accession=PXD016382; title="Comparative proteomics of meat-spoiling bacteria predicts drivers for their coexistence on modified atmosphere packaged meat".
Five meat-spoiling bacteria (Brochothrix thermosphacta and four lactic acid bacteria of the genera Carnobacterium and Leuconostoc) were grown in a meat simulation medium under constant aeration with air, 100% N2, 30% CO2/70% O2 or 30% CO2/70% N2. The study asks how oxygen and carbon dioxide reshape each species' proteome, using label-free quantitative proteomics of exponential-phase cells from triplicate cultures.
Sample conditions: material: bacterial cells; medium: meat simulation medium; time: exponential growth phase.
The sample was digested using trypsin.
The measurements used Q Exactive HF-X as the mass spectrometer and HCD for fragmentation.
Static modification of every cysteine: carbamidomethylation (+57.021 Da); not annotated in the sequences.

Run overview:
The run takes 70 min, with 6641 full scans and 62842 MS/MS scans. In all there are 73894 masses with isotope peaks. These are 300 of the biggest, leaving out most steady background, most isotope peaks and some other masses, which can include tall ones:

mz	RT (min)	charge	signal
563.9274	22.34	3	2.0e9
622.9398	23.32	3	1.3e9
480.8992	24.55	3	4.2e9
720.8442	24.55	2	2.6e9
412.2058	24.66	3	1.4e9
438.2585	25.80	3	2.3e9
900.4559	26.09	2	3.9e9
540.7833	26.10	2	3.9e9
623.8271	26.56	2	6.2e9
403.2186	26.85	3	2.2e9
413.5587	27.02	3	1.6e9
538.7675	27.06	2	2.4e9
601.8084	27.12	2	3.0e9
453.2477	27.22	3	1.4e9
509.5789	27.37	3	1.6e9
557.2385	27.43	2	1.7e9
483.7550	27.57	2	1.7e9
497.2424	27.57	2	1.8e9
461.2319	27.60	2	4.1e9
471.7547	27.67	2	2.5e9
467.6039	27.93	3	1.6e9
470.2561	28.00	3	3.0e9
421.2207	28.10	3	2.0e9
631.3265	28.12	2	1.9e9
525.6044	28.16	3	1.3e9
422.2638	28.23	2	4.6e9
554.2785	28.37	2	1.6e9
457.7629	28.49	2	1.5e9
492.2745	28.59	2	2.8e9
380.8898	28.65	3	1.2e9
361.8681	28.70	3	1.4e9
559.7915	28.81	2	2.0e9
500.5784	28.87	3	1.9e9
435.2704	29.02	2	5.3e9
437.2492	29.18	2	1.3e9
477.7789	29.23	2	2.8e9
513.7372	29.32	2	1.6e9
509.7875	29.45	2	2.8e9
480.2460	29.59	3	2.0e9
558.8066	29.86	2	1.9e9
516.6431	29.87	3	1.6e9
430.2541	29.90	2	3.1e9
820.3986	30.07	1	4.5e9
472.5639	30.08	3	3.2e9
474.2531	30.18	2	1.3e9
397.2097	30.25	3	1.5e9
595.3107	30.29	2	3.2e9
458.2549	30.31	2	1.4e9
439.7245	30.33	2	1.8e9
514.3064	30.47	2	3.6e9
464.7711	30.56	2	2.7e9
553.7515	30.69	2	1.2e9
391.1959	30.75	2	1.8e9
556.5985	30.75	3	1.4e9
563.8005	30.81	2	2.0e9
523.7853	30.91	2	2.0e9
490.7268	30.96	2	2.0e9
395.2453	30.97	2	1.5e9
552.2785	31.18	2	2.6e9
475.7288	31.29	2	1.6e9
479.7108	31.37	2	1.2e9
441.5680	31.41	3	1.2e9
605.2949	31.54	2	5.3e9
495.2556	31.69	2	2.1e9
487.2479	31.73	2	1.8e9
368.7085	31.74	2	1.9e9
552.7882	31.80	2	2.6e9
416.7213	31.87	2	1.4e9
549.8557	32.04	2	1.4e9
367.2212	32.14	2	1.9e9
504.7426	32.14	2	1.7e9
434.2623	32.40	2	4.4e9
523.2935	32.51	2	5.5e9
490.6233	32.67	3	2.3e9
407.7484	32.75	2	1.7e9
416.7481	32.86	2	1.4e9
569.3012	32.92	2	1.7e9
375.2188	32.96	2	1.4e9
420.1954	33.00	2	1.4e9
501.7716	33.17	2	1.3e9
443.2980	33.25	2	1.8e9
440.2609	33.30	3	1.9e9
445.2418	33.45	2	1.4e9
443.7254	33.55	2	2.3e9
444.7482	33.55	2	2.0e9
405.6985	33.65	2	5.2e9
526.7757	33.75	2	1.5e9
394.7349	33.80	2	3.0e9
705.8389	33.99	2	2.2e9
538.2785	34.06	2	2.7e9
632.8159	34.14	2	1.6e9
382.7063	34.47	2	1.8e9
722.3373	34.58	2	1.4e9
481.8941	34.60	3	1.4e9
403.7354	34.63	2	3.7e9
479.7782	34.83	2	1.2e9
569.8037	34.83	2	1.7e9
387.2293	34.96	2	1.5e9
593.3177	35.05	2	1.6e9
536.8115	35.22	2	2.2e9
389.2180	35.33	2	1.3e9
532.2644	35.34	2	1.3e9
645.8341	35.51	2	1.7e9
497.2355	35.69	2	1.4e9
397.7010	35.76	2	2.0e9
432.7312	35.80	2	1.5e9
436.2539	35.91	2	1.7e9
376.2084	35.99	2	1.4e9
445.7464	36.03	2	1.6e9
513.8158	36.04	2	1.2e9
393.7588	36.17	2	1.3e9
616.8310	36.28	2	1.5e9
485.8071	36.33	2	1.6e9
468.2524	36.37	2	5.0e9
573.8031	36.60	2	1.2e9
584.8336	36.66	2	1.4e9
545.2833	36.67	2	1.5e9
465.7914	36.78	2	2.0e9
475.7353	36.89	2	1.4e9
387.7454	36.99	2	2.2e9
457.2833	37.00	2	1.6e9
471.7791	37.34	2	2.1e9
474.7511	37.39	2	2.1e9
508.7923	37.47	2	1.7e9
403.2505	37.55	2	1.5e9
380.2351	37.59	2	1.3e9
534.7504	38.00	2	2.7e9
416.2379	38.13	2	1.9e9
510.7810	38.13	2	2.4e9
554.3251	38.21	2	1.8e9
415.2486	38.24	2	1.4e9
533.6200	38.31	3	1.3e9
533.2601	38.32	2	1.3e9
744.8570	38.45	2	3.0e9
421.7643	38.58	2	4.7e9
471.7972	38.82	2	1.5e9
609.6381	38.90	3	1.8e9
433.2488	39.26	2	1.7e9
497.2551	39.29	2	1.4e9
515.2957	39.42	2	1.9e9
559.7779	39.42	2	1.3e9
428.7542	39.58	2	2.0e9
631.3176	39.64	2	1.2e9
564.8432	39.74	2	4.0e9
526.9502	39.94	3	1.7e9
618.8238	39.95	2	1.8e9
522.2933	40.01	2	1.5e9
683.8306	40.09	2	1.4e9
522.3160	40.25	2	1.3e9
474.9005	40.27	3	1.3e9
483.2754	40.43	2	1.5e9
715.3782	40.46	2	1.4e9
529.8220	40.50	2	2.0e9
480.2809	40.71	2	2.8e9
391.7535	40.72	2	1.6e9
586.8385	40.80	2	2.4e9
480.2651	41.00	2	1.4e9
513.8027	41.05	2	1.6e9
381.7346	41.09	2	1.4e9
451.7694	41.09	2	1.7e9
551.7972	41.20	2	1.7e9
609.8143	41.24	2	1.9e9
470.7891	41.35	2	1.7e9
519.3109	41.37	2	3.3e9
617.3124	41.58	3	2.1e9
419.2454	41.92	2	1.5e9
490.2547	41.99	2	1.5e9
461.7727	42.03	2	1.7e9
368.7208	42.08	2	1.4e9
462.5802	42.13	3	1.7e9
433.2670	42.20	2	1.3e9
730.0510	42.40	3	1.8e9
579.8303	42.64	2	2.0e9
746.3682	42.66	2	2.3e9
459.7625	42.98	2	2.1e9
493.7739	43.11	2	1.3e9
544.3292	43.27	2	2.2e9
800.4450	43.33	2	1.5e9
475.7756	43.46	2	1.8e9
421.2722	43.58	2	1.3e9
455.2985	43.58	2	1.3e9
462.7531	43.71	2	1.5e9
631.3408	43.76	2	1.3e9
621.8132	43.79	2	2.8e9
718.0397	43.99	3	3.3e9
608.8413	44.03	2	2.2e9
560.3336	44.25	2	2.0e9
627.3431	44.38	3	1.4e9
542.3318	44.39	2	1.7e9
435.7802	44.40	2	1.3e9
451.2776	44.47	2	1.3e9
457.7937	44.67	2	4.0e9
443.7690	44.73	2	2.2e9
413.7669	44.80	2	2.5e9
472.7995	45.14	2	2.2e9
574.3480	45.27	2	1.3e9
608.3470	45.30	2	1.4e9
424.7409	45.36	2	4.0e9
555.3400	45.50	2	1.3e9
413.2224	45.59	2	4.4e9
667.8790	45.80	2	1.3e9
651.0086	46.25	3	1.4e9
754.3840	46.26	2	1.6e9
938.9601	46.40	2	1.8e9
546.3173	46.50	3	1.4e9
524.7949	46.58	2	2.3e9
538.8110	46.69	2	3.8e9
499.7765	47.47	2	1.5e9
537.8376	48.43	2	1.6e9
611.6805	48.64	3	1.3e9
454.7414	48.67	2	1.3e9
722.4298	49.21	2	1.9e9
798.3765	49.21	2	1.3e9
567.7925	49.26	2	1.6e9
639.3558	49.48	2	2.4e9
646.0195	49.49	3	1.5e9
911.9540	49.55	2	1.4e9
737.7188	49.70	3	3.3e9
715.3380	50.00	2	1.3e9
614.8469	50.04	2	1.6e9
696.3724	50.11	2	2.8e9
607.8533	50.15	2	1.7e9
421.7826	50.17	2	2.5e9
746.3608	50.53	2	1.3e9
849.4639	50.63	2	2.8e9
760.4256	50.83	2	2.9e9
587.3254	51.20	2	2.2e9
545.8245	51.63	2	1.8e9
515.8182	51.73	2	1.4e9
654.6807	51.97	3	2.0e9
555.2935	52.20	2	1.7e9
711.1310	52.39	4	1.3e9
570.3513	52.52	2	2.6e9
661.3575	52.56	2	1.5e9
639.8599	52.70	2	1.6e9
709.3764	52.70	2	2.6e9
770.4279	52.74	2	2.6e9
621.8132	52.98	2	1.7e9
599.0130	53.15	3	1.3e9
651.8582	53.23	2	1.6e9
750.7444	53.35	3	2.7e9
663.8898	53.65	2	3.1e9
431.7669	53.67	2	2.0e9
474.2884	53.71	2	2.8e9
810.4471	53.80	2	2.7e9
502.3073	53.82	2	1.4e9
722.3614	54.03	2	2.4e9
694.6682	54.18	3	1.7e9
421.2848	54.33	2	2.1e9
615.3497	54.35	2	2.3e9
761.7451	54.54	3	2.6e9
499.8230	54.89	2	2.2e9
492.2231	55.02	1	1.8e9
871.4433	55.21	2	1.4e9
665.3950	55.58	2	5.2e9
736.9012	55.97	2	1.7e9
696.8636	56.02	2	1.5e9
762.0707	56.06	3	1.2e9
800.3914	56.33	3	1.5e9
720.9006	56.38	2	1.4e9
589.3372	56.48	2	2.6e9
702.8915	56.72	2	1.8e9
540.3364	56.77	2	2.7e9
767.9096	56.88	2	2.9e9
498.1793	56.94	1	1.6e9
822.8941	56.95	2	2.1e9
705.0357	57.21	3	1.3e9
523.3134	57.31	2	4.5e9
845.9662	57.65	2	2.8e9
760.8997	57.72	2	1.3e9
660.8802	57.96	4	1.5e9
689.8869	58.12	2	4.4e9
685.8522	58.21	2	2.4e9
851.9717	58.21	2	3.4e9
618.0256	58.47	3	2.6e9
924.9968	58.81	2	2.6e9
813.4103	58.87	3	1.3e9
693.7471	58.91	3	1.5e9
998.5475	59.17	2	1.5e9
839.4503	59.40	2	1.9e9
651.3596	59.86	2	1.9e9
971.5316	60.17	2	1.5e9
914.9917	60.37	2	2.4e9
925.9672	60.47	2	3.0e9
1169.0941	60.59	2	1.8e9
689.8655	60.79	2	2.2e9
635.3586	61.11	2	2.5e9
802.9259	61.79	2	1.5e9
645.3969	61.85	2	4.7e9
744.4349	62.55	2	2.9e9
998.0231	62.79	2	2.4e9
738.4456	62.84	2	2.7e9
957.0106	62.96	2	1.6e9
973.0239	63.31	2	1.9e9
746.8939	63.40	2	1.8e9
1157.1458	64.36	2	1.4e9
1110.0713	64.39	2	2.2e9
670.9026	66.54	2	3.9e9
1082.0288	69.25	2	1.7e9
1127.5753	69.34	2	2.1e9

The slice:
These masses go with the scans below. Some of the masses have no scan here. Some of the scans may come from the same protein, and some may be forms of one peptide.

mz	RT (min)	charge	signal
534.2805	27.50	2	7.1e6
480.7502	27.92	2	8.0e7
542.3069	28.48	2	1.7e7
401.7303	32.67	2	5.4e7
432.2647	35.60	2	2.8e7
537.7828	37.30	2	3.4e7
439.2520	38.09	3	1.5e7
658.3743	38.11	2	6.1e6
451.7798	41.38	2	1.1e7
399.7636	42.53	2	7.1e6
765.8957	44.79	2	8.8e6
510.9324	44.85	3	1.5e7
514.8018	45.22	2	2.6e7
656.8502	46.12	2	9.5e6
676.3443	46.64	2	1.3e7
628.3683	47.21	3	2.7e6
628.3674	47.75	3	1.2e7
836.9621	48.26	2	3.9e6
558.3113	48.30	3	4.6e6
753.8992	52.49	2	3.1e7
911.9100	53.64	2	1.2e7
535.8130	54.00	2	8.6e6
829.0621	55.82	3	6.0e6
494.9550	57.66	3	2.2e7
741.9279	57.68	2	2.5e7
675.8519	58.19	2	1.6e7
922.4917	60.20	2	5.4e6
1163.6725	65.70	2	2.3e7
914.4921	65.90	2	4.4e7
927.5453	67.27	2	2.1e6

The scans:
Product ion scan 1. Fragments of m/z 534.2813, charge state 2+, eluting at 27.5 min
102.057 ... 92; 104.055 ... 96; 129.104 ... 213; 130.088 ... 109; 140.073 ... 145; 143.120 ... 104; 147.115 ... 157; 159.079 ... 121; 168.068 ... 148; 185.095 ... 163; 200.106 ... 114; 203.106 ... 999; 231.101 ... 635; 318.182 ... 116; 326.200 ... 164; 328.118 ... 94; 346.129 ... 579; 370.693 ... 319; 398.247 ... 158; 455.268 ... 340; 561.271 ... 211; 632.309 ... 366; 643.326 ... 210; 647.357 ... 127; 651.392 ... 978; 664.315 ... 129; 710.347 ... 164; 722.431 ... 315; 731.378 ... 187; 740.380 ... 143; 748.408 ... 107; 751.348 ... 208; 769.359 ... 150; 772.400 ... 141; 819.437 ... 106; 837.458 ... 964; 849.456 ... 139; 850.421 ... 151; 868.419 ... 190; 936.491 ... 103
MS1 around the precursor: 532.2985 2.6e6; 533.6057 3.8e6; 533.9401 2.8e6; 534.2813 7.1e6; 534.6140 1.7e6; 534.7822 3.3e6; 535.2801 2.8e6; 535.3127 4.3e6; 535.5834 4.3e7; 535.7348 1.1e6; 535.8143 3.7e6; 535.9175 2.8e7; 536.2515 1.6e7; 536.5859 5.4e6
Match: no peptide assigned

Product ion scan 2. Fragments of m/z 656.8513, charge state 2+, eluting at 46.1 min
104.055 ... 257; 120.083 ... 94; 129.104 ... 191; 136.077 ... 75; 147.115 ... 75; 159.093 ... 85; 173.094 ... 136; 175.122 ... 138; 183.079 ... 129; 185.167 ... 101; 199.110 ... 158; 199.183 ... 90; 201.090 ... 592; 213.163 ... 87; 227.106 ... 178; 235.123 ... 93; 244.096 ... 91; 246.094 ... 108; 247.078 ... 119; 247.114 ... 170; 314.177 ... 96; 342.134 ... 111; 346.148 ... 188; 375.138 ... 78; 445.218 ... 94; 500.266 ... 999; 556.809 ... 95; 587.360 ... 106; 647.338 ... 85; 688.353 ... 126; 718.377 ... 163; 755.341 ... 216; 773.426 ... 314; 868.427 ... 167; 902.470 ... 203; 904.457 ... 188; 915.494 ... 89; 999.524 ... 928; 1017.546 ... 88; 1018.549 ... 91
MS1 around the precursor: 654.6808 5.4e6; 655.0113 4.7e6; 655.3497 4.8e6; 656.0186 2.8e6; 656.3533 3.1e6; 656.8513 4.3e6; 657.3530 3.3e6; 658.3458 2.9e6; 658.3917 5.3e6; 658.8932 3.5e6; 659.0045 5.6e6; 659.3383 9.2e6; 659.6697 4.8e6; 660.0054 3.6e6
Match: EALPEDAGEIIR 99%
Peak assignments:
173.094 → a2
175.122 → y1
183.079 → b2-H2O
199.110 → int. PE-CO
201.090 → b2
227.106 → int. PE
244.096 → int. DAG
314.177 → b3
342.134 → int. PED
500.266 → y9²⁺
556.809 → y10²⁺
587.360 → y5
773.426 → y7
902.470 → y8
999.524 → y9
Likely co-fragmented peptide: MNEVKPHLLWANQVMR (3+, m/z 656.02): b2 246.094, b3 375.138, y5 647.338, y6 718.377, y7 904.457, y8 1017.546

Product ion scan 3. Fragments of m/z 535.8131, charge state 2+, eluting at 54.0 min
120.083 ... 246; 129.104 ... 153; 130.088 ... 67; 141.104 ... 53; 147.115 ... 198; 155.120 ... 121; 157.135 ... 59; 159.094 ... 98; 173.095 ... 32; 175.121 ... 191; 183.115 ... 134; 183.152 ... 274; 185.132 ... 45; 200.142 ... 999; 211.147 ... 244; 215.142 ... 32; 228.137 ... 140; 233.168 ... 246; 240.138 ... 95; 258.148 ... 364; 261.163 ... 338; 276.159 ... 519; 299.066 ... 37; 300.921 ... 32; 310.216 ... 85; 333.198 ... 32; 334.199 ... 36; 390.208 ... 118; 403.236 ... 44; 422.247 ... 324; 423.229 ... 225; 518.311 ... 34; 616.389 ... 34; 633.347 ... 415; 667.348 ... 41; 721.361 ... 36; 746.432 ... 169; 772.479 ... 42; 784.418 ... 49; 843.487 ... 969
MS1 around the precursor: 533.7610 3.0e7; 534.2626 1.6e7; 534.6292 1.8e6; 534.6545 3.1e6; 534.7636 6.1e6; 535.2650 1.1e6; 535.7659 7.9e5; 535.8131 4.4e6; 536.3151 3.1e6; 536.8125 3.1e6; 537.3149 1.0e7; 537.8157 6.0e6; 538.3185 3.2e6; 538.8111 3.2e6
Match: NIPLVMLDR 99%
Peak assignments:
175.121 → y1
183.152 → int. IP-CO
200.142 → a2
211.147 → int. IP
228.137 → b2
310.216 → int. PLV
403.236 → y3
422.247 → y7²⁺
633.347 → y5
746.432 → y6
843.487 → y7

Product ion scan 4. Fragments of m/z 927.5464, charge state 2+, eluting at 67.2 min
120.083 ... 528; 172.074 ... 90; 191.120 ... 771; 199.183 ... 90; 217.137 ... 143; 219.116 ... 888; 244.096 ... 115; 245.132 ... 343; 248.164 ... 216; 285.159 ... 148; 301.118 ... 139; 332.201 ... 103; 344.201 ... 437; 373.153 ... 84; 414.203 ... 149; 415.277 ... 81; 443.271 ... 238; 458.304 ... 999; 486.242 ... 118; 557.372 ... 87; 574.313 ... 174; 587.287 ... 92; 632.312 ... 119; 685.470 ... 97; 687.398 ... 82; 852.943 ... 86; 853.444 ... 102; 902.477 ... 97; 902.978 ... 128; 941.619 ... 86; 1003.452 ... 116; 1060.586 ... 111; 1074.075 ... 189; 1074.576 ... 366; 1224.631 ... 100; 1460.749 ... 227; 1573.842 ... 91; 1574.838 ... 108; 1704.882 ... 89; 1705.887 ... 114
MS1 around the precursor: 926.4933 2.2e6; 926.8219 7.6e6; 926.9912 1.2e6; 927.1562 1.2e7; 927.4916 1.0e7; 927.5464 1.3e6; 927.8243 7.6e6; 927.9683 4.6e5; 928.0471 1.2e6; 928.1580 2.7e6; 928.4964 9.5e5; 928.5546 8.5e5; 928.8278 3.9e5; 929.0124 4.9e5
Match: ILESENNILLVALLGDK 60%
Peak assignments:
199.183 → a2
941.619 → y9

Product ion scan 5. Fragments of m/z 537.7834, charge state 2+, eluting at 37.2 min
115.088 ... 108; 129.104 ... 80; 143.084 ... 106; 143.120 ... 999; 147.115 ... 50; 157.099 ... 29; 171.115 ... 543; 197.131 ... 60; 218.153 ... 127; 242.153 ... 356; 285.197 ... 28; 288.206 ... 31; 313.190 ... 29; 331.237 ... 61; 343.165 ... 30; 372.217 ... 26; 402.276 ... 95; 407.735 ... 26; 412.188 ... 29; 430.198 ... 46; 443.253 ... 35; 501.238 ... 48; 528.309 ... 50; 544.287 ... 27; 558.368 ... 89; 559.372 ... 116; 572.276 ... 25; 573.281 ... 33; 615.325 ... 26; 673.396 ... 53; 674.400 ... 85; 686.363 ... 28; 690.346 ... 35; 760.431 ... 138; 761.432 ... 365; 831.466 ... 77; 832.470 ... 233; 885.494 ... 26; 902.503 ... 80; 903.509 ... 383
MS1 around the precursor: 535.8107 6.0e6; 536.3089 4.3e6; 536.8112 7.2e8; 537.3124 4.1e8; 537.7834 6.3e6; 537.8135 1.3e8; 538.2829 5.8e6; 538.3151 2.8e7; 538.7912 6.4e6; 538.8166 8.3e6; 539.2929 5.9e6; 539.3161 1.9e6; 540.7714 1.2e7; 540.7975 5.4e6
Match: GVEVEASDLR 90%
Peak assignments:
129.104 → a2
157.099 → b2
288.206 → y2
690.346 → y6

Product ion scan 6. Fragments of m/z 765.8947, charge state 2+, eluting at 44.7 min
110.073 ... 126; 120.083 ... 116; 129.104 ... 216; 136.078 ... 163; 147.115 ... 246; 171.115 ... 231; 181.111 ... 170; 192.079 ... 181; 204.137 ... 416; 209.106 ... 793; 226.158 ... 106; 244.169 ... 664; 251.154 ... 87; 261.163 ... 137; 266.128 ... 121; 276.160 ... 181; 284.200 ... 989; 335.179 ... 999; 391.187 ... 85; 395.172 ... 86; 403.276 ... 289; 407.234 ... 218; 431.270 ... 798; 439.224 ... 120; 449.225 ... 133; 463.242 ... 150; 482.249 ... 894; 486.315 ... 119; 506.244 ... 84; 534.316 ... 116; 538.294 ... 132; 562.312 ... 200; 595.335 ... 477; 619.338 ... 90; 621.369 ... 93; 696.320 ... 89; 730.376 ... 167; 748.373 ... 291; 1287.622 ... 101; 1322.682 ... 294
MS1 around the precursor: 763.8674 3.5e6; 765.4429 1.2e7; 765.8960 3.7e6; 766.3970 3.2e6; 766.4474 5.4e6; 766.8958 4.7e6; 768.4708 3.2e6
Match: AHGEGMIVDTIYPK 99%
Peak assignments:
110.073 → immonium H
129.104 → y1-H2O
136.078 → immonium Y
147.115 → y1
181.111 → a2
209.106 → b2
226.158 → y2-H2O
244.169 → y2
266.128 → b3
395.172 → b4
407.234 → y3
621.369 → y5
696.320 → b7
730.376 → y13²⁺
1287.622 → b12
1322.682 → y12

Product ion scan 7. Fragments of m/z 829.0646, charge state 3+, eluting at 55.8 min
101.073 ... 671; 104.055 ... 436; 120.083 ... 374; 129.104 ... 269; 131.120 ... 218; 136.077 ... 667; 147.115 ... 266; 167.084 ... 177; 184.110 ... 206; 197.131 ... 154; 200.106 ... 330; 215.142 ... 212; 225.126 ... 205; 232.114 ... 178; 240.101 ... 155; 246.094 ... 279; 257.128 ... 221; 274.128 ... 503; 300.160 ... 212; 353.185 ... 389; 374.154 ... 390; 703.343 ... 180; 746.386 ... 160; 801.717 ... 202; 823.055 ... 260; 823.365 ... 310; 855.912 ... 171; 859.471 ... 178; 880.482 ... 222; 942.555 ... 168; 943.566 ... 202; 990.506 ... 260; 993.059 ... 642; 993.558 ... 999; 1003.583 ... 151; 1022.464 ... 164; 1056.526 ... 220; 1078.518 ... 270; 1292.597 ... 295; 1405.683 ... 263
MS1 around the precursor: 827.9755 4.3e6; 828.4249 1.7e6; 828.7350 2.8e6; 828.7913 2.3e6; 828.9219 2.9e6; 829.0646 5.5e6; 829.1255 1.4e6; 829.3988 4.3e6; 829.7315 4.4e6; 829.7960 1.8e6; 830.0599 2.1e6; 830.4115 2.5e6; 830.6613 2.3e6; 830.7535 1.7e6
Match: MNQMGYQLILGNVQEDMDKEK selected as M+1 65%; alternatively MNQMGYQ[Deamidated]LILGNVQEDMDKEK 25%
Deamidation and a 13C precursor both add about 1 Da.
Peak assignments, taking the likeliest candidate:
101.073 → immonium Q
104.055 → immonium M
129.104 → y1-H2O
136.077 → immonium Y
147.115 → y1
246.094 → b2
374.154 → b3
703.343 → y12²⁺
823.055 → parent-NH3³⁺
990.506 → y17²⁺
1022.464 → y8
1292.597 → y11
1405.683 → y12

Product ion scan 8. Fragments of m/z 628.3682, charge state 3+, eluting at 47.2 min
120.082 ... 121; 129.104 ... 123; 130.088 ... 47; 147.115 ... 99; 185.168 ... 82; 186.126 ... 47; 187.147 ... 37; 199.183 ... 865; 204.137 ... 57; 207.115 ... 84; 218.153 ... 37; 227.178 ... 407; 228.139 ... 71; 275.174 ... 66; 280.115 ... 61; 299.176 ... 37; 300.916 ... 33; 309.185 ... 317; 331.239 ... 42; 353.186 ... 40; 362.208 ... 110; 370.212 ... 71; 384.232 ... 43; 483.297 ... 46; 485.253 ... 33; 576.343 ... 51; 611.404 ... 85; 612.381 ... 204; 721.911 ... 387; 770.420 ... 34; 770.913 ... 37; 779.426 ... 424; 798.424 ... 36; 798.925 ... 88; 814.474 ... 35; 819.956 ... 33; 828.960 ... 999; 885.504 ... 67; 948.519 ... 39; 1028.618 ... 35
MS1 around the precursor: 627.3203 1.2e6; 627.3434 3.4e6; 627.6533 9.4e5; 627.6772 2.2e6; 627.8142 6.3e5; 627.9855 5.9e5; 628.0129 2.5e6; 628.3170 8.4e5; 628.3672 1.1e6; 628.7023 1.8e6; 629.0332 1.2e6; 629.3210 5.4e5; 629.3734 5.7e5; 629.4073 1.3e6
Match: LIVN[Deamidated]GGRPLSGEITISGAK 99%
Peak assignments:
129.104 → y1-H2O
130.088 → y1-NH3
147.115 → y1
199.183 → a2
218.153 → y2
227.178 → b2
275.174 → y3
362.208 → y4
576.343 → y6
721.911 → y15²⁺
770.420 → y16-H2O²⁺
770.913 → y16-NH3²⁺
779.426 → y16²⁺
819.956 → y17-H2O²⁺
828.960 → y17²⁺
885.504 → y18²⁺

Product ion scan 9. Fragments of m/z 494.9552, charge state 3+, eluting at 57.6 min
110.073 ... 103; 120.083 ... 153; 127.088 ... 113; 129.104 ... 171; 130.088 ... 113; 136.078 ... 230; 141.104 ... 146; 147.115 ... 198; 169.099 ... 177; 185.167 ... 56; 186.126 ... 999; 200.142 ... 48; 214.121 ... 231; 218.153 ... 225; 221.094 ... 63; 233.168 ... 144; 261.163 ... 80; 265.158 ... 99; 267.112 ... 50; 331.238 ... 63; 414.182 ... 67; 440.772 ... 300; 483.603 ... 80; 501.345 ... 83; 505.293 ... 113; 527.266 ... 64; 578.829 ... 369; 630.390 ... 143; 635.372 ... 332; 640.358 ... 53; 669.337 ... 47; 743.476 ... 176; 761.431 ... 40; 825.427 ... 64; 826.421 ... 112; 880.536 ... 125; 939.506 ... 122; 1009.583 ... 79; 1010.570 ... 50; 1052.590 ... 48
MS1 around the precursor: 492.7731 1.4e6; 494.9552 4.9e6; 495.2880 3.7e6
Match: NVIFEHLEGLIAK 99%
Peak assignments:
110.073 → immonium H
120.083 → immonium F
129.104 → y1-H2O
130.088 → y1-NH3
147.115 → y1
186.126 → a2
200.142 → y2-H2O
214.121 → b2
218.153 → y2
233.168 → int. IF-CO
261.163 → int. IF
267.112 → int. EH
331.238 → y3
414.182 → int. FEH
440.772 → y8²⁺
501.345 → y5
505.293 → y9²⁺
527.266 → int. IFEH
578.829 → y10²⁺
630.390 → y6
635.372 → y11²⁺
743.476 → y7
880.536 → y8
1009.583 → y9

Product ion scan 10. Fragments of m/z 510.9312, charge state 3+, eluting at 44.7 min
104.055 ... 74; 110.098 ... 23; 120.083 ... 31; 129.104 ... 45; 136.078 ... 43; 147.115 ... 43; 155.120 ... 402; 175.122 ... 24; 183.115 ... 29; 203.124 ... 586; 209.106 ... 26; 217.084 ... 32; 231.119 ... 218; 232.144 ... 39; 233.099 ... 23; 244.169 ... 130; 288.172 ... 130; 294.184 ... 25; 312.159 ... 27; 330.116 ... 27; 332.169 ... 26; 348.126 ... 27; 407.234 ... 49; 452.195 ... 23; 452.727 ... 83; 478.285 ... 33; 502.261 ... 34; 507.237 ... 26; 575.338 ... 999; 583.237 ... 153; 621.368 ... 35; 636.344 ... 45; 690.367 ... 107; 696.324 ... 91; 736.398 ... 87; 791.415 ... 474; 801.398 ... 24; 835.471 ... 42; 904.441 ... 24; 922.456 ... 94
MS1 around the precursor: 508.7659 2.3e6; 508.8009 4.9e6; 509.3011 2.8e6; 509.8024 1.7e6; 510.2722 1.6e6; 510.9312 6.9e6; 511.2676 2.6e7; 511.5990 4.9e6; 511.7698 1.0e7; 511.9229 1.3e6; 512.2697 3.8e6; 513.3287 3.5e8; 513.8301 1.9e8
The same neutral mass as scan 6, at another charge and at about the same time. Recurring here: scan 6's b2, b7, y1, y2, y3 and y5.
Match: AHGEGMIVDTIYPK 99%
Peak assignments:
104.055 → immonium M
129.104 → y1-H2O
136.078 → immonium Y
147.115 → y1
209.106 → b2
244.169 → y2
407.234 → y3
452.195 → b5
583.237 → b6
621.368 → y5
696.324 → b7
736.398 → y6
835.471 → y7
Likely co-fragmented peptide: VMTDPFVGR (2+, m/z 511.27): y1 175.122, b2 231.119, y2 232.144, b3 332.169, y4 478.285, y5 575.338, y6 690.367, y7 791.415, y8 922.456

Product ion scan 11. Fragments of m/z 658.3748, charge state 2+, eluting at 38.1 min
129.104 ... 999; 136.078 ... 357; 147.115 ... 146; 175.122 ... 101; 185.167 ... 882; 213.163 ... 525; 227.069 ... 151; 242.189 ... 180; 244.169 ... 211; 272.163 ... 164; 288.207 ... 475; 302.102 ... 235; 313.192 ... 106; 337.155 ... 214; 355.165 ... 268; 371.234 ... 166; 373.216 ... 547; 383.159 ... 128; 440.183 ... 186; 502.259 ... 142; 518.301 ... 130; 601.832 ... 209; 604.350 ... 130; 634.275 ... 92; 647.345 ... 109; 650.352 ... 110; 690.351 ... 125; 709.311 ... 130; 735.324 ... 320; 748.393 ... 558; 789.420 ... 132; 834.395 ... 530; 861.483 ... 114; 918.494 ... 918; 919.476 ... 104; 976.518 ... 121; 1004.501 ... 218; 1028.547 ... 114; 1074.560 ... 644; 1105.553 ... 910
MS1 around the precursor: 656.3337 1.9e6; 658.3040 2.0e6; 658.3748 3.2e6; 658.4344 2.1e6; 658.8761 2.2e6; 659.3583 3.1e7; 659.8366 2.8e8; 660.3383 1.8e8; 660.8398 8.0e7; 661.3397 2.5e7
Match: LKGVEVEASDLR 99%
Peak assignments:
175.122 → y1
242.189 → b2
288.207 → y2
601.832 → y11²⁺
690.351 → y6
789.420 → y7
1028.547 → b10
1074.560 → y10

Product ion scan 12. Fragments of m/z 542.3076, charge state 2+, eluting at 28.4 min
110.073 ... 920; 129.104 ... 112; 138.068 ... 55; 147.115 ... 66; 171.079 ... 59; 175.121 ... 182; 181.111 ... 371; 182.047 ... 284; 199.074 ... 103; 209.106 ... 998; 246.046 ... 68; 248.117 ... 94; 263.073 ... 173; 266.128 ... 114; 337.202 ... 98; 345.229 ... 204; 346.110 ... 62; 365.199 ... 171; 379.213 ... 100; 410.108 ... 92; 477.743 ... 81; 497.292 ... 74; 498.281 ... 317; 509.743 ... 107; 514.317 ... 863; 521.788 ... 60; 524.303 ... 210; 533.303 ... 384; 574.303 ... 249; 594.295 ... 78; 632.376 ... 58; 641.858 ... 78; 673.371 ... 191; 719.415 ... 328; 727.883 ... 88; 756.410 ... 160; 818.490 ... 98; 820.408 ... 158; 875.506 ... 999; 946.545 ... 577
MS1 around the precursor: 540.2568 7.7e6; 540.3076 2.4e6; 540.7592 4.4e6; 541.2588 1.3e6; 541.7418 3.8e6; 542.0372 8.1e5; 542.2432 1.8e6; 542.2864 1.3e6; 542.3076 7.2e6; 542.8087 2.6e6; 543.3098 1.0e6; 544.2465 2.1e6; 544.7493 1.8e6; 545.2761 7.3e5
Match: HAGVSVATVSR 99%
Peak assignments:
110.073 → immonium H
175.121 → y1
181.111 → a2
209.106 → b2
248.117 → b3-H2O
266.128 → b3
337.202 → a4
365.199 → b4
632.376 → y6
719.415 → y7
818.490 → y8
875.506 → y9
946.545 → y10

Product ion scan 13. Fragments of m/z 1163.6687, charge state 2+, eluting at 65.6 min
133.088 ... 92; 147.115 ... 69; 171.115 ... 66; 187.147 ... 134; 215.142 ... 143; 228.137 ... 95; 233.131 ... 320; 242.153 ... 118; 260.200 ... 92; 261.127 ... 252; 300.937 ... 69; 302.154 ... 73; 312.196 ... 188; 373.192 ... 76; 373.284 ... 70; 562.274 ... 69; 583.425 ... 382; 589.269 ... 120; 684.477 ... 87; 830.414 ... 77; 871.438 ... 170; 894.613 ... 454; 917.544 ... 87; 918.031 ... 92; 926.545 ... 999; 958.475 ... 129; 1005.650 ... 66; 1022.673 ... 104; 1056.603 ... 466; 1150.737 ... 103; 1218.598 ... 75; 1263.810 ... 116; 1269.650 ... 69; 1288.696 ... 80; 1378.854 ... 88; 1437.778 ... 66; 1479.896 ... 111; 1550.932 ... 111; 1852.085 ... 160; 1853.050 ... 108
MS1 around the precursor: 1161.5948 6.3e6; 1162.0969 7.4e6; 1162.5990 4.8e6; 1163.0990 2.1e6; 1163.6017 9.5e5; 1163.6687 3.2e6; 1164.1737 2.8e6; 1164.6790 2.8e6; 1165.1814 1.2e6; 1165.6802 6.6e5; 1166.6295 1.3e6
Match: TLPYPGFATDLQQPLTPLLLK 99%
Peak assignments:
147.115 → y1
187.147 → a2
215.142 → b2
233.131 → int. PY-CO
242.153 → int. LQ
260.200 → y2
261.127 → int. PY
302.154 → int. PGF
312.196 → b3
373.192 → int. PGFA
373.284 → y3
562.274 → int. PYPGF
583.425 → y5
589.269 → int. PGFATD
684.477 → y6
894.613 → y8
917.544 → y17-H2O²⁺
918.031 → y17-NH3²⁺
926.545 → y17²⁺
1005.650 → y9-NH3
1022.673 → y9
1056.603 → y19²⁺
1150.737 → y10
1263.810 → y11
1378.854 → y12
1479.896 → y13
1550.932 → y14
1852.085 → y17

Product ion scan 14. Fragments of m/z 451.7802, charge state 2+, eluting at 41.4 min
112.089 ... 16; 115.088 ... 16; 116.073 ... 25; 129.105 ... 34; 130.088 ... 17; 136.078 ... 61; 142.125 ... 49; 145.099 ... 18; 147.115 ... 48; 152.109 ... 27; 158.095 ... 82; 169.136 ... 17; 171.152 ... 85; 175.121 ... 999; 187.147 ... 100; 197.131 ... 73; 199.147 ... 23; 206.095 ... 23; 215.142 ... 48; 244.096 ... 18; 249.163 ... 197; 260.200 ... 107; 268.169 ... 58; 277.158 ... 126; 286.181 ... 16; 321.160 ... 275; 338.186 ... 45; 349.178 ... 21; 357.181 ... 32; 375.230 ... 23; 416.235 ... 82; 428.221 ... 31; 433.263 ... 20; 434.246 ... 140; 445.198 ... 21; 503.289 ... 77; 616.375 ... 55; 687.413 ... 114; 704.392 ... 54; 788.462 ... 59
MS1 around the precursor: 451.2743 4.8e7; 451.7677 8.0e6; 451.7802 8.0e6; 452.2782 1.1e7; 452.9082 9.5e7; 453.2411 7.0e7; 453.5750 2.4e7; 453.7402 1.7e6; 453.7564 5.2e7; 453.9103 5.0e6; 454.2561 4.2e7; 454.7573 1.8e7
Match: LTALGADIK selected as M+1 99%
Peak assignments:
129.105 → y1-H2O
130.088 → y1-NH3
147.115 → y1
187.147 → a2
197.131 → b2-H2O
215.142 → b2
244.096 → int. GAD
260.200 → y2
268.169 → b3-H2O
286.181 → b3
357.181 → int. LGAD
375.230 → y3
503.289 → y5
616.375 → y6
687.413 → y7
788.462 → y8

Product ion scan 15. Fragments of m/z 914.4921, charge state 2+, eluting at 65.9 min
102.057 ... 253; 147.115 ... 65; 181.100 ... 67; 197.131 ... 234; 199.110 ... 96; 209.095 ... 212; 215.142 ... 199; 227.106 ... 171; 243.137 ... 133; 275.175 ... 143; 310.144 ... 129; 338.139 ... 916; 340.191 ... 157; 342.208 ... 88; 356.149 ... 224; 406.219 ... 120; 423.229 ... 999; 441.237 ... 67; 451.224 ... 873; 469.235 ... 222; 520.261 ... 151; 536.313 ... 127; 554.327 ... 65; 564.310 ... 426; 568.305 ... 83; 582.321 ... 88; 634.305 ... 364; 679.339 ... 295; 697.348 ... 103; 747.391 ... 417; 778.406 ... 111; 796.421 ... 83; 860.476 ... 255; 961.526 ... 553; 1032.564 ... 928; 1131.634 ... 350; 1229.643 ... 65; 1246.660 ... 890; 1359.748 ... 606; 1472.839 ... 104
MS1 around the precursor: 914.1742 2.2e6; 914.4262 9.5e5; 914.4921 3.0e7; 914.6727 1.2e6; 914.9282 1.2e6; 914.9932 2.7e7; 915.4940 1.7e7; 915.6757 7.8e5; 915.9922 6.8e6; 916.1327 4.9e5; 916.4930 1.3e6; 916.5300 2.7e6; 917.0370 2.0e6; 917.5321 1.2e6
Match: EPEIIDVATLLNNMGAK 99%
Peak assignments:
102.057 → a1
147.115 → y1
197.131 → int. TL-H2O
199.110 → a2
209.095 → b2-H2O
215.142 → int. TL
227.106 → b2
243.137 → int. EI
275.175 → y3
338.139 → b3-H2O
340.191 → int. PEI
342.208 → int. IID
356.149 → b3
406.219 → y4
441.237 → a4
451.224 → b4-H2O
469.235 → b4
520.261 → y5
554.327 → a5
564.310 → b5-H2O
568.305 → int. PEIID
582.321 → b5
634.305 → y6
679.339 → b6-H2O
697.348 → b6
747.391 → y7
778.406 → b7-H2O
796.421 → b7
860.476 → y8
961.526 → y9
1032.564 → y10
1131.634 → y11
1229.643 → y12-NH3
1246.660 → y12
1359.748 → y13
1472.839 → y14

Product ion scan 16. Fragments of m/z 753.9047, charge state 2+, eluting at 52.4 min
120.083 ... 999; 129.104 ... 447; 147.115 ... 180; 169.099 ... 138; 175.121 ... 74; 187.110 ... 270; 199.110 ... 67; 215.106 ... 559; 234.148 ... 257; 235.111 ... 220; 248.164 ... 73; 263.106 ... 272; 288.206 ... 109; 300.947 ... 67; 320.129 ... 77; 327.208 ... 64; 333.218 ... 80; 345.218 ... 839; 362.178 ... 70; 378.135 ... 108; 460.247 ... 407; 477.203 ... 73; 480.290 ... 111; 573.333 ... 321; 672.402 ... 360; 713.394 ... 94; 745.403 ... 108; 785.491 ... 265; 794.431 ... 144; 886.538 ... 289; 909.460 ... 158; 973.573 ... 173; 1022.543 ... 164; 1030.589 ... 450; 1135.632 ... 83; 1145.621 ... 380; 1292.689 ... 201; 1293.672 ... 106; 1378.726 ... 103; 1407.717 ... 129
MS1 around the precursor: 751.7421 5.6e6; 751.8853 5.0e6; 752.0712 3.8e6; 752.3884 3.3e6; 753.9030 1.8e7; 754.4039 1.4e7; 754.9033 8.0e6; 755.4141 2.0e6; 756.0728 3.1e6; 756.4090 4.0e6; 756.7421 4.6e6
Match: VDFDGSTLVIDPTK 90%
Peak assignments:
120.083 → immonium F
129.104 → y1-H2O
147.115 → y1
187.110 → a2
199.110 → int. PT
215.106 → b2
235.111 → int. DF-CO
248.164 → y2
263.106 → int. DF
320.129 → int. FDG
327.208 → y3-H2O
345.218 → y3
362.178 → b3
378.135 → int. DFD
460.247 → y4
477.203 → b4
573.333 → y5
672.402 → y6
785.491 → y7
886.538 → y8
973.573 → y9
1030.589 → y10
1145.621 → y11
1292.689 → y12
1407.717 → y13

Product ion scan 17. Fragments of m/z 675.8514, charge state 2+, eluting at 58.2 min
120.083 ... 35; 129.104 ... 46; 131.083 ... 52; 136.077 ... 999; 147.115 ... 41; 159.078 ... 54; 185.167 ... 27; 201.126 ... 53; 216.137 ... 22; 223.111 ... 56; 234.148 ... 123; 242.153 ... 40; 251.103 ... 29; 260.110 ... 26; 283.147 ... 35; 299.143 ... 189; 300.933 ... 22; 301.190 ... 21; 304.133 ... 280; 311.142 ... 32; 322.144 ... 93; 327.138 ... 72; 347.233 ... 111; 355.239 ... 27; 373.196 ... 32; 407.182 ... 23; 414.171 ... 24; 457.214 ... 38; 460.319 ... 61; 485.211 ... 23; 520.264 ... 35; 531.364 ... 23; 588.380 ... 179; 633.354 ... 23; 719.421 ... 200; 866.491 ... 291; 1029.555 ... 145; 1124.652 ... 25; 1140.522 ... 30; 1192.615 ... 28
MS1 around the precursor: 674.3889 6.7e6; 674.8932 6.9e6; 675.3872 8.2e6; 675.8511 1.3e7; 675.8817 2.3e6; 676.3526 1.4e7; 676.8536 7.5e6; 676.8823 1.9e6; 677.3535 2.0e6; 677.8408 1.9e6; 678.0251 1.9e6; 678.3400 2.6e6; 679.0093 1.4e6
Match: ASYYFMGALLSK 99%
Peak assignments:
120.083 → immonium F
129.104 → y1-H2O
131.083 → a2
136.077 → immonium Y
147.115 → y1
159.078 → b2
201.126 → int. LS
216.137 → y2-H2O
234.148 → y2
242.153 → int. GAL
260.110 → int. MGA
283.147 → int. YF-CO
299.143 → int. YY-CO
304.133 → b3-H2O
311.142 → int. YF
322.144 → b3
327.138 → int. YY
347.233 → y3
355.239 → int. GALL
373.196 → int. MGAL
407.182 → int. FMGA
414.171 → int. SYY
457.214 → a4
460.319 → y4
485.211 → b4
588.380 → y6
719.421 → y7
866.491 → y8
1029.555 → y9
1192.615 → y10

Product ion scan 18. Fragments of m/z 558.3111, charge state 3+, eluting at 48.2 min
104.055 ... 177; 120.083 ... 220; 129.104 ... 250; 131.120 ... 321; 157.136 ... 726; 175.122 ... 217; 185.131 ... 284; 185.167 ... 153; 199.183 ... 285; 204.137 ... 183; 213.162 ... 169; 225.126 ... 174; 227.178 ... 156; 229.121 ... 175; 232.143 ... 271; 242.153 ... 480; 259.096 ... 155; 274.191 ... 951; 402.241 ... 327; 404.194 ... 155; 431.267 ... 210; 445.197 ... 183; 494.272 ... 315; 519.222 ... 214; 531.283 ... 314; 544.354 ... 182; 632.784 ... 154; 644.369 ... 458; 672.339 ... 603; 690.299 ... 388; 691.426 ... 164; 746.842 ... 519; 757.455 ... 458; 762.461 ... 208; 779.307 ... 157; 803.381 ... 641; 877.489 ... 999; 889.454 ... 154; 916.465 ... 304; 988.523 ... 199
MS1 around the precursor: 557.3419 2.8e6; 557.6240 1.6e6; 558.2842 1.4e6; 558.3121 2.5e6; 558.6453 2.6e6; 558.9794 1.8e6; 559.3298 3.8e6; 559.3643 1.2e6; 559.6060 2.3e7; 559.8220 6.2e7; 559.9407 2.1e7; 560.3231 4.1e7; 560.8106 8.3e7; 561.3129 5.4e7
Match: ARVETDMILLEGPTK 90%
Peak assignments:
104.055 → immonium M
129.104 → y1-H2O
402.241 → y4
445.197 → int. VETD
531.283 → y5
644.369 → y6
672.339 → b6
757.455 → y7
803.381 → b7
916.465 → b8

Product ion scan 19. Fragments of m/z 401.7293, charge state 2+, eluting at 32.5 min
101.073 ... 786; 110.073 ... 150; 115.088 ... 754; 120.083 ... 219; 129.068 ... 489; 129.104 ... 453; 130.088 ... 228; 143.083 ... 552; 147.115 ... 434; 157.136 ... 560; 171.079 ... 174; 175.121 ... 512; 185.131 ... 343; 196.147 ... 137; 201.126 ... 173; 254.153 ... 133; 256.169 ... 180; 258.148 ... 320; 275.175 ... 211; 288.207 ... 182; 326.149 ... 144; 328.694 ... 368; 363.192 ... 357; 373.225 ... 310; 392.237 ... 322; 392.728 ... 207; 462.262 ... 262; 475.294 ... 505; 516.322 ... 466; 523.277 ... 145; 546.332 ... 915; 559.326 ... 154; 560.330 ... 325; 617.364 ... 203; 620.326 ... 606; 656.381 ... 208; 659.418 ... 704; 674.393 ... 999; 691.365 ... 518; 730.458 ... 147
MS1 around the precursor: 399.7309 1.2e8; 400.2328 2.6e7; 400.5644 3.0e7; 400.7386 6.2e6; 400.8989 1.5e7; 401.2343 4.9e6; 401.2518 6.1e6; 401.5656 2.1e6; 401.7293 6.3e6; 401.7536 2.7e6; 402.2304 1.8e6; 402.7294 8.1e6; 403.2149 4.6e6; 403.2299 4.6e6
Match: GAGTDIIR 90%
Peak assignments:
101.073 → a2
129.068 → b2
175.121 → y1
288.207 → y2
328.694 → y6-H2O²⁺
392.728 → parent-H2O²⁺
516.322 → y4
617.364 → y5
656.381 → y6-H2O
674.393 → y6
Likely co-fragmented peptide: AALASLQK (2+, m/z 401.25): b2 143.083, y1 147.115, b3 256.169, y2 275.175, y4 475.294, y5 546.332, y6 659.418, y7 730.458

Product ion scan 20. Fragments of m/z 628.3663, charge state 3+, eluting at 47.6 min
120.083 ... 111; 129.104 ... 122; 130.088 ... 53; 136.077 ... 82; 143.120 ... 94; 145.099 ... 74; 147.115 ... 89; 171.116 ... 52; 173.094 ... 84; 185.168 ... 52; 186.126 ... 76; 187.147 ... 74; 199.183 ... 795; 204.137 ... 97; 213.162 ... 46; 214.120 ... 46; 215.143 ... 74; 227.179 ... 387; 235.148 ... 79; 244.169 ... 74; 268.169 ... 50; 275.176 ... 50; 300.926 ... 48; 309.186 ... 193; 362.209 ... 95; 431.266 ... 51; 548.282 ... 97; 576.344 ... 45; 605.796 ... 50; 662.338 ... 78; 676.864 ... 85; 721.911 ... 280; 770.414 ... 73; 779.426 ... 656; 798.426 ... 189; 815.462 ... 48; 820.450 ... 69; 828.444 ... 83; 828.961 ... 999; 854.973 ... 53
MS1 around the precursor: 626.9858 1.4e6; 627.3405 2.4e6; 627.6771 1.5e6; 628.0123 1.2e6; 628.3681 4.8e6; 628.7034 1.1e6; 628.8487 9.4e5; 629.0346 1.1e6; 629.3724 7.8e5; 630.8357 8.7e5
Same precursor as scan 8 and at about the same time. The peaks in common include that scan's b2, y1, y3, y4, y6, y15²⁺, y16²⁺ and y17²⁺.
Match: LIVN[Deamidated]GGRPLSGEITISGAK 90%
Peak assignments:
129.104 → y1-H2O
130.088 → y1-NH3
147.115 → y1
173.094 → y4-NH3²⁺
185.168 → int. IV-CO
187.147 → int. IT-CO
199.183 → a2
213.162 → int. IV
215.143 → int. IT
227.179 → b2
275.176 → y3
362.209 → y4
576.344 → y6
721.911 → y15²⁺
770.414 → y16-H2O²⁺
779.426 → y16²⁺
820.450 → y17-NH3²⁺
828.961 → y17²⁺

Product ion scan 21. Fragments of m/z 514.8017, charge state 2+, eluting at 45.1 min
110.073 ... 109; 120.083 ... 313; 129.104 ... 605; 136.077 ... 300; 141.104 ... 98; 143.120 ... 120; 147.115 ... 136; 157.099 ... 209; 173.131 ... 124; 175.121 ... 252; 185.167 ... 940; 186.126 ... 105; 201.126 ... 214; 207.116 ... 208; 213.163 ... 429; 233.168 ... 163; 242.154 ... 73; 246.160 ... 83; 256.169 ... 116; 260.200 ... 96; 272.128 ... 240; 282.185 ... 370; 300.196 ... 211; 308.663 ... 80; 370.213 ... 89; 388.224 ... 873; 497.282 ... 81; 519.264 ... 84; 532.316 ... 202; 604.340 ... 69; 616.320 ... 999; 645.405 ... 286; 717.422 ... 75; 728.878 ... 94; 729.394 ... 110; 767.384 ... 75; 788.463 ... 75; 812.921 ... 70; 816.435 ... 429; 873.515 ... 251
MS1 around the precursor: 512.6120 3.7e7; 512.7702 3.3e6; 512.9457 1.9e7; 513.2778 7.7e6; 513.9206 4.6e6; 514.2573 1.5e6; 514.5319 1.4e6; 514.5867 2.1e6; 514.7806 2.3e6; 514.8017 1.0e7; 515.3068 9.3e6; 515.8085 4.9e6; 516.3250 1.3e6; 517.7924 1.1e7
Match: IVSIPMPSGK 99%
Peak assignments:
129.104 → y1-H2O
147.115 → y1
173.131 → int. SI-CO
185.167 → a2
186.126 → y2-H2O
201.126 → int. SI
213.163 → b2
282.185 → b3-H2O
300.196 → b3
308.663 → y6²⁺
370.213 → y4-H2O
388.224 → y4
519.264 → y5
616.320 → y6
816.435 → y8
Likely co-fragmented peptide: GVDILANTVK (2+, m/z 515.31): b2 157.099, b3 272.128, y5 532.316, y6 645.405, y8 873.515

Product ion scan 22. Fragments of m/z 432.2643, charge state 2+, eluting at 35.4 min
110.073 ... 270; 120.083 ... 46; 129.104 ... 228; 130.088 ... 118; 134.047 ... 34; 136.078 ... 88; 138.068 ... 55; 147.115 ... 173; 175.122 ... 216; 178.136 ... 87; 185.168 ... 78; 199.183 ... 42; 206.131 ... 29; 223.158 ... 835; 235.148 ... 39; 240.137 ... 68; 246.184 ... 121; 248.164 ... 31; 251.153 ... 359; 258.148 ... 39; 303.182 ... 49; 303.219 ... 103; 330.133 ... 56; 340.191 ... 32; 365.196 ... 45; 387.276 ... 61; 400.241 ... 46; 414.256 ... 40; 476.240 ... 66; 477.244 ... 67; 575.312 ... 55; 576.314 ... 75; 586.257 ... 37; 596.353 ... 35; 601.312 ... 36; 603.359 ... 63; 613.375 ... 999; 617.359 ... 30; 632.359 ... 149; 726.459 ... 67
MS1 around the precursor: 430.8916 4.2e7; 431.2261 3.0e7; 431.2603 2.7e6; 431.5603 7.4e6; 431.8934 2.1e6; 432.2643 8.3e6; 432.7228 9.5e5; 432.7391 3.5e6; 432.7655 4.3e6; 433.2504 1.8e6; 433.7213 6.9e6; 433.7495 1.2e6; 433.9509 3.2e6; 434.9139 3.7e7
Match: HIPELVR 90%
Peak assignments:
110.073 → immonium H
175.122 → y1
223.158 → a2
251.153 → b2
340.191 → int. IPE
387.276 → y3
596.353 → y5-NH3
613.375 → y5
726.459 → y6

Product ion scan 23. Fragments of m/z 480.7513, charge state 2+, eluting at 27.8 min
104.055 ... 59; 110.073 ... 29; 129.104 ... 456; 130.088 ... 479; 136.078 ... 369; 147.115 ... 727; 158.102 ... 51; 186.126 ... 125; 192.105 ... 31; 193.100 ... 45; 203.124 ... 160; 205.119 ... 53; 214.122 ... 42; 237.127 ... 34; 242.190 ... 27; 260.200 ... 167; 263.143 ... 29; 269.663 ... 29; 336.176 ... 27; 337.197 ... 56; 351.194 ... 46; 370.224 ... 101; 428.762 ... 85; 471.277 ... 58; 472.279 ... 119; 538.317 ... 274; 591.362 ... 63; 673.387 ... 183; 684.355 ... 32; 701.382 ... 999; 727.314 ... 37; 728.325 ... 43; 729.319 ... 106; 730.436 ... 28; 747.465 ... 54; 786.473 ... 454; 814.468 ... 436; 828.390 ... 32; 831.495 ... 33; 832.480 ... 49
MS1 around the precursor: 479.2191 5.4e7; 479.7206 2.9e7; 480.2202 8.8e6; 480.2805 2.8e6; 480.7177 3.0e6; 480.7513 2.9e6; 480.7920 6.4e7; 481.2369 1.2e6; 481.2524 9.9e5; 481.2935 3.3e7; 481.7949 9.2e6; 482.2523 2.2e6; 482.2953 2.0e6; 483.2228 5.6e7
Match: GYDHIVEK 40%
Peak assignments:
110.073 → immonium H
130.088 → y1-NH3
136.078 → immonium Y
147.115 → y1
193.100 → a2
471.277 → y4-NH3

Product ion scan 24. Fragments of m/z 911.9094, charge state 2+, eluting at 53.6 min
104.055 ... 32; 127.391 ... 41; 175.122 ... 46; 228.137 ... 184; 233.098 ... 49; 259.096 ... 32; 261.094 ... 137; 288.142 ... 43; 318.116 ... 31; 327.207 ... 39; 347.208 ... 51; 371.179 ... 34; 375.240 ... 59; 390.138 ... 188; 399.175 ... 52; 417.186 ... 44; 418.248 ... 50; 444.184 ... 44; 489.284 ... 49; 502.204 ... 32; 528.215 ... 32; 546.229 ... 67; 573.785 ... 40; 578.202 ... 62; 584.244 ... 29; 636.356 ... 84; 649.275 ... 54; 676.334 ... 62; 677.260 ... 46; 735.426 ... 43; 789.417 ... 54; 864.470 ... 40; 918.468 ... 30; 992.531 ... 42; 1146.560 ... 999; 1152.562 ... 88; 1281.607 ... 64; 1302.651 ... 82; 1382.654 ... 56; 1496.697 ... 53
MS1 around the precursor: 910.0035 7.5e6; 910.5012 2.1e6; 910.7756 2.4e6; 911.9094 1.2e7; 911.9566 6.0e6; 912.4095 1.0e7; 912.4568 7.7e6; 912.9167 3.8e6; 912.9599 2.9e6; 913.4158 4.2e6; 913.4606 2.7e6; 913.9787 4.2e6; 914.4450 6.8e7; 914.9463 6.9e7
Match: MEEMGVPMEIGEDSIR 90%
Peak assignments:
104.055 → immonium M
175.122 → y1
233.098 → a2
259.096 → int. EE
261.094 → b2
288.142 → int. MGV
318.116 → int. EMG
375.240 → y3
390.138 → b3
417.186 → int. EMGV
573.785 → y10²⁺
578.202 → b5
676.334 → y6
789.417 → y7
918.468 → y8
1146.560 → y10
1302.651 → y12
Likely co-fragmented peptide: INVNTECQEVFAAATR (2+, m/z 911.95): b2 228.137, b3 327.207, y3 347.208, y4 418.248, y5 489.284, y6 636.356, y7 735.426, y8 864.470, y9 992.531, y10 1152.562, y11 1281.607, y12 1382.654, y13 1496.697

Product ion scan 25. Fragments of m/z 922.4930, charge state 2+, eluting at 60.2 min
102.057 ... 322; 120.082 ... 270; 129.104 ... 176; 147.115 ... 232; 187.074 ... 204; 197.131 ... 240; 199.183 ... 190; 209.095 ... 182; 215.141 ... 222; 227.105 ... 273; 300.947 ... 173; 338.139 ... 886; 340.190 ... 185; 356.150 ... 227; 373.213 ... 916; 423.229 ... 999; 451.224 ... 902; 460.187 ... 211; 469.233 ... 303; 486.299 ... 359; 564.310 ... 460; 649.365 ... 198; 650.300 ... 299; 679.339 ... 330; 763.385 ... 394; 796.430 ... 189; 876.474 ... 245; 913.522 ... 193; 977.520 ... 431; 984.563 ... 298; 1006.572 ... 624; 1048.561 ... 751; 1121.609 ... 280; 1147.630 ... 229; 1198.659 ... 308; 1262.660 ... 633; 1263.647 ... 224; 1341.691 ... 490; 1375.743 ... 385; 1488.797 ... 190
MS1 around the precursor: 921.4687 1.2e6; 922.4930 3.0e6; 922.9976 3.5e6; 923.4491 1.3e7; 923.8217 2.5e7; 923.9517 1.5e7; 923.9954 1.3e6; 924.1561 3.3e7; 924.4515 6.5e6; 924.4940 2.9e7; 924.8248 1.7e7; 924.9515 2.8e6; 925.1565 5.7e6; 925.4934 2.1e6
Compared with scan 15, the neutral mass is about 16.00 Da heavier. Shared peaks include that scan's b2, b3, b4 and y1. Moved by the same mass: that scan's y6 to 650.300, y7 to 763.385, y8 to 876.474, y9 to 977.520, y10 to 1048.561.
Match: EPEIIDVATLLNNM[Oxidation]GAK 99%
Peak assignments:
102.057 → a1
129.104 → y1-H2O
147.115 → y1
197.131 → int. TL-H2O
209.095 → b2-H2O
215.141 → int. TL
227.105 → b2
338.139 → b3-H2O
340.190 → int. PEI
356.150 → b3
451.224 → b4-H2O
469.233 → b4
564.310 → b5-H2O
650.300 → y6
679.339 → b6-H2O
763.385 → y7
876.474 → y8
913.522 → y9-CH4SO
977.520 → y9
984.563 → y10-CH4SO
1048.561 → y10
1147.630 → y11
1198.659 → y12-CH4SO
1262.660 → y12
1375.743 → y13
Likely co-fragmented peptide: GENGFGYDPLFYLPEK (2+, m/z 923.45): b2 187.074, y3 373.213, y4 486.299, y5 649.365, y6 796.430, y8 1006.572, y9 1121.609, y11 1341.691

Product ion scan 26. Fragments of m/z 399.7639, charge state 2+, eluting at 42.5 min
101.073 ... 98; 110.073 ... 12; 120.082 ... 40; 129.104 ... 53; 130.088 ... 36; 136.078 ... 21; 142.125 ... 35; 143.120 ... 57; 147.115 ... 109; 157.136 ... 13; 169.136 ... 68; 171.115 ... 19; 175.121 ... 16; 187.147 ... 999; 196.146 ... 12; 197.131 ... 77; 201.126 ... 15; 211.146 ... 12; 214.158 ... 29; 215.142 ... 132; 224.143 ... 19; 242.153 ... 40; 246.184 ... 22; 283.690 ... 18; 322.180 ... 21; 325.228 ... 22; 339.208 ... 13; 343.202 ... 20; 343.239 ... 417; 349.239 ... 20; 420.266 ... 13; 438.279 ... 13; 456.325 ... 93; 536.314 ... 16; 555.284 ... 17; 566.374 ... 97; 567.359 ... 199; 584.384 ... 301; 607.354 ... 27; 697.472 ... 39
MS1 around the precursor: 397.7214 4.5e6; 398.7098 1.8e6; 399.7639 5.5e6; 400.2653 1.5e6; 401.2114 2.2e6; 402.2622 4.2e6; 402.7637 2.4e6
Match: TIQLPVK 99%
Peak assignments:
101.073 → immonium Q
129.104 → y1-H2O
130.088 → y1-NH3
147.115 → y1
187.147 → a2
197.131 → b2-H2O
211.146 → int. LP
214.158 → int. IQ-CO
215.142 → b2
242.153 → int. IQ
246.184 → y2
325.228 → y3-H2O
339.208 → int. QLP
343.202 → b3
343.239 → y3
349.239 → y6²⁺
438.279 → b4-H2O
456.325 → y4
536.314 → b5-NH3
567.359 → y5-NH3
584.384 → y5
697.472 → y6

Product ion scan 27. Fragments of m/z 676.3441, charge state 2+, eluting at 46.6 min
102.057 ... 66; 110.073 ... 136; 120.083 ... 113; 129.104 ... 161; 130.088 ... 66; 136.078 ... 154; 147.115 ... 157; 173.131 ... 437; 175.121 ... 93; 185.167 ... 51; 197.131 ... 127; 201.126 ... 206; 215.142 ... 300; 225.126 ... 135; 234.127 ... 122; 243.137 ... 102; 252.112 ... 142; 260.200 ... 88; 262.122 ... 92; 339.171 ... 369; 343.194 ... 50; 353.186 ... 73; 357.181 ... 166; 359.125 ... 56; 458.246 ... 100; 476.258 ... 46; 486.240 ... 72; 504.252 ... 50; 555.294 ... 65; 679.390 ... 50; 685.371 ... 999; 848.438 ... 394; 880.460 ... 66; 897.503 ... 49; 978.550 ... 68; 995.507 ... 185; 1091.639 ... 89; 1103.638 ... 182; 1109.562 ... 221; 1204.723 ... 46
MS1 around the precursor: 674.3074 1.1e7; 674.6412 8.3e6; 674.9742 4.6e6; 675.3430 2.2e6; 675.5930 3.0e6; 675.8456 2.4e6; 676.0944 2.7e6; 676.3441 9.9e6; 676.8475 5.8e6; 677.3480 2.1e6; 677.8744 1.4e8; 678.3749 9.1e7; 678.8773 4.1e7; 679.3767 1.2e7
Match: ELNFYPNEVAR 99%
Peak assignments:
102.057 → a1
120.083 → immonium F
136.078 → immonium Y
175.121 → y1
215.142 → a2
225.126 → b2-H2O
234.127 → int. NF-CO
243.137 → b2
262.122 → int. NF
339.171 → b3-H2O
343.194 → y6²⁺
357.181 → b3
476.258 → a4
486.240 → b4-H2O
504.252 → b4
685.371 → y6
848.438 → y7
995.507 → y8

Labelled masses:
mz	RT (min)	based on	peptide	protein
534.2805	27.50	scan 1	unknown	-
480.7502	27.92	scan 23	GYDHIVEK (only a guess)	murA, if the peptide is right
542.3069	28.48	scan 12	HAGVSVATVSR	LacI family DNA-binding transcriptional regulator (A0AAW9JR36)
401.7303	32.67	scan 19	GAGTDIIR	murA
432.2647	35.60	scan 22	HIPELVR	murA
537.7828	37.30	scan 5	GVEVEASDLR	murA
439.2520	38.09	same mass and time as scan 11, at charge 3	LKGVEVEASDLR	murA
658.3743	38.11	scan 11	LKGVEVEASDLR	murA
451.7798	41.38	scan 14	LTALGADIK selected as M+1	murA
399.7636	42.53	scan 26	TIQLPVK	LacI family DNA-binding transcriptional regulator (A0AAW9JR36)
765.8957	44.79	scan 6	AHGEGMIVDTIYPK	murA
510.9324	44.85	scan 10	AHGEGMIVDTIYPK	murA
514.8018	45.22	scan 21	IVSIPMPSGK	murA
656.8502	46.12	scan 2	EALPEDAGEIIR	GNAT family protein (A0AAW9K350)
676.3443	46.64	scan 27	ELNFYPNEVAR	LacI family DNA-binding transcriptional regulator (A0AAW9JR36)
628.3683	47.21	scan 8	LIVN[Deamidated]GGRPLSGEITISGAK	murA
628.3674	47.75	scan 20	LIVN[Deamidated]GGRPLSGEITISGAK	murA
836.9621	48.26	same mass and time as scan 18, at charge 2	ARVETDMILLEGPTK	murA
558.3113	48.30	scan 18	ARVETDMILLEGPTK	murA
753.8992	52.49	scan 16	VDFDGSTLVIDPTK	murA
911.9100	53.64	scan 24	MEEMGVPMEIGEDSIR	murA
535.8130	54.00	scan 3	NIPLVMLDR	LacI family DNA-binding transcriptional regulator (A0AAW9JR36)
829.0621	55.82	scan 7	MNQMGYQLILGNVQEDMDKEK selected as M+1 (uncertain)	LacI family DNA-binding transcriptional regulator (A0AAW9JR36)
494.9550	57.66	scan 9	NVIFEHLEGLIAK	murA
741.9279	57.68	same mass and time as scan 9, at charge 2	NVIFEHLEGLIAK	murA
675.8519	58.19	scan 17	ASYYFMGALLSK	murA
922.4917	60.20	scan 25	EPEIIDVATLLNNM[Oxidation]GAK	murA
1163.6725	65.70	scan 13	TLPYPGFATDLQQPLTPLLLK	murA
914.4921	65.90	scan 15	EPEIIDVATLLNNMGAK	murA
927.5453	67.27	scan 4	ILESENNILLVALLGDK (uncertain)	GNAT family protein (A0AAW9K350), if the peptide is right

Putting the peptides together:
- Scans 3, 7, 12, 26 and 27: 5 peptides of LacI family DNA-binding transcriptional regulator (RAK27_09720, A0AAW9JR36). These scans cover residues 10-20, 42-52, 85-105, 132-140 and 307-313 of its 326 residues.
- Scans 5, 6, 8, 9, 10, 11, 13, 14, 15, 16, 17, 18, 19, 20, 21, 22, 24 and 25: 15 peptides of UDP-N-acetylglucosamine 1-carboxyvinyltransferase (murA, A0AAW9K6L0). These scans cover residues 4-22, 64-87, 93-104, 190-206, 209-216, 255-283, 297-331, 335-341, 346-372 and 407-415 of its 422 residues. Scan 23 may belong here too.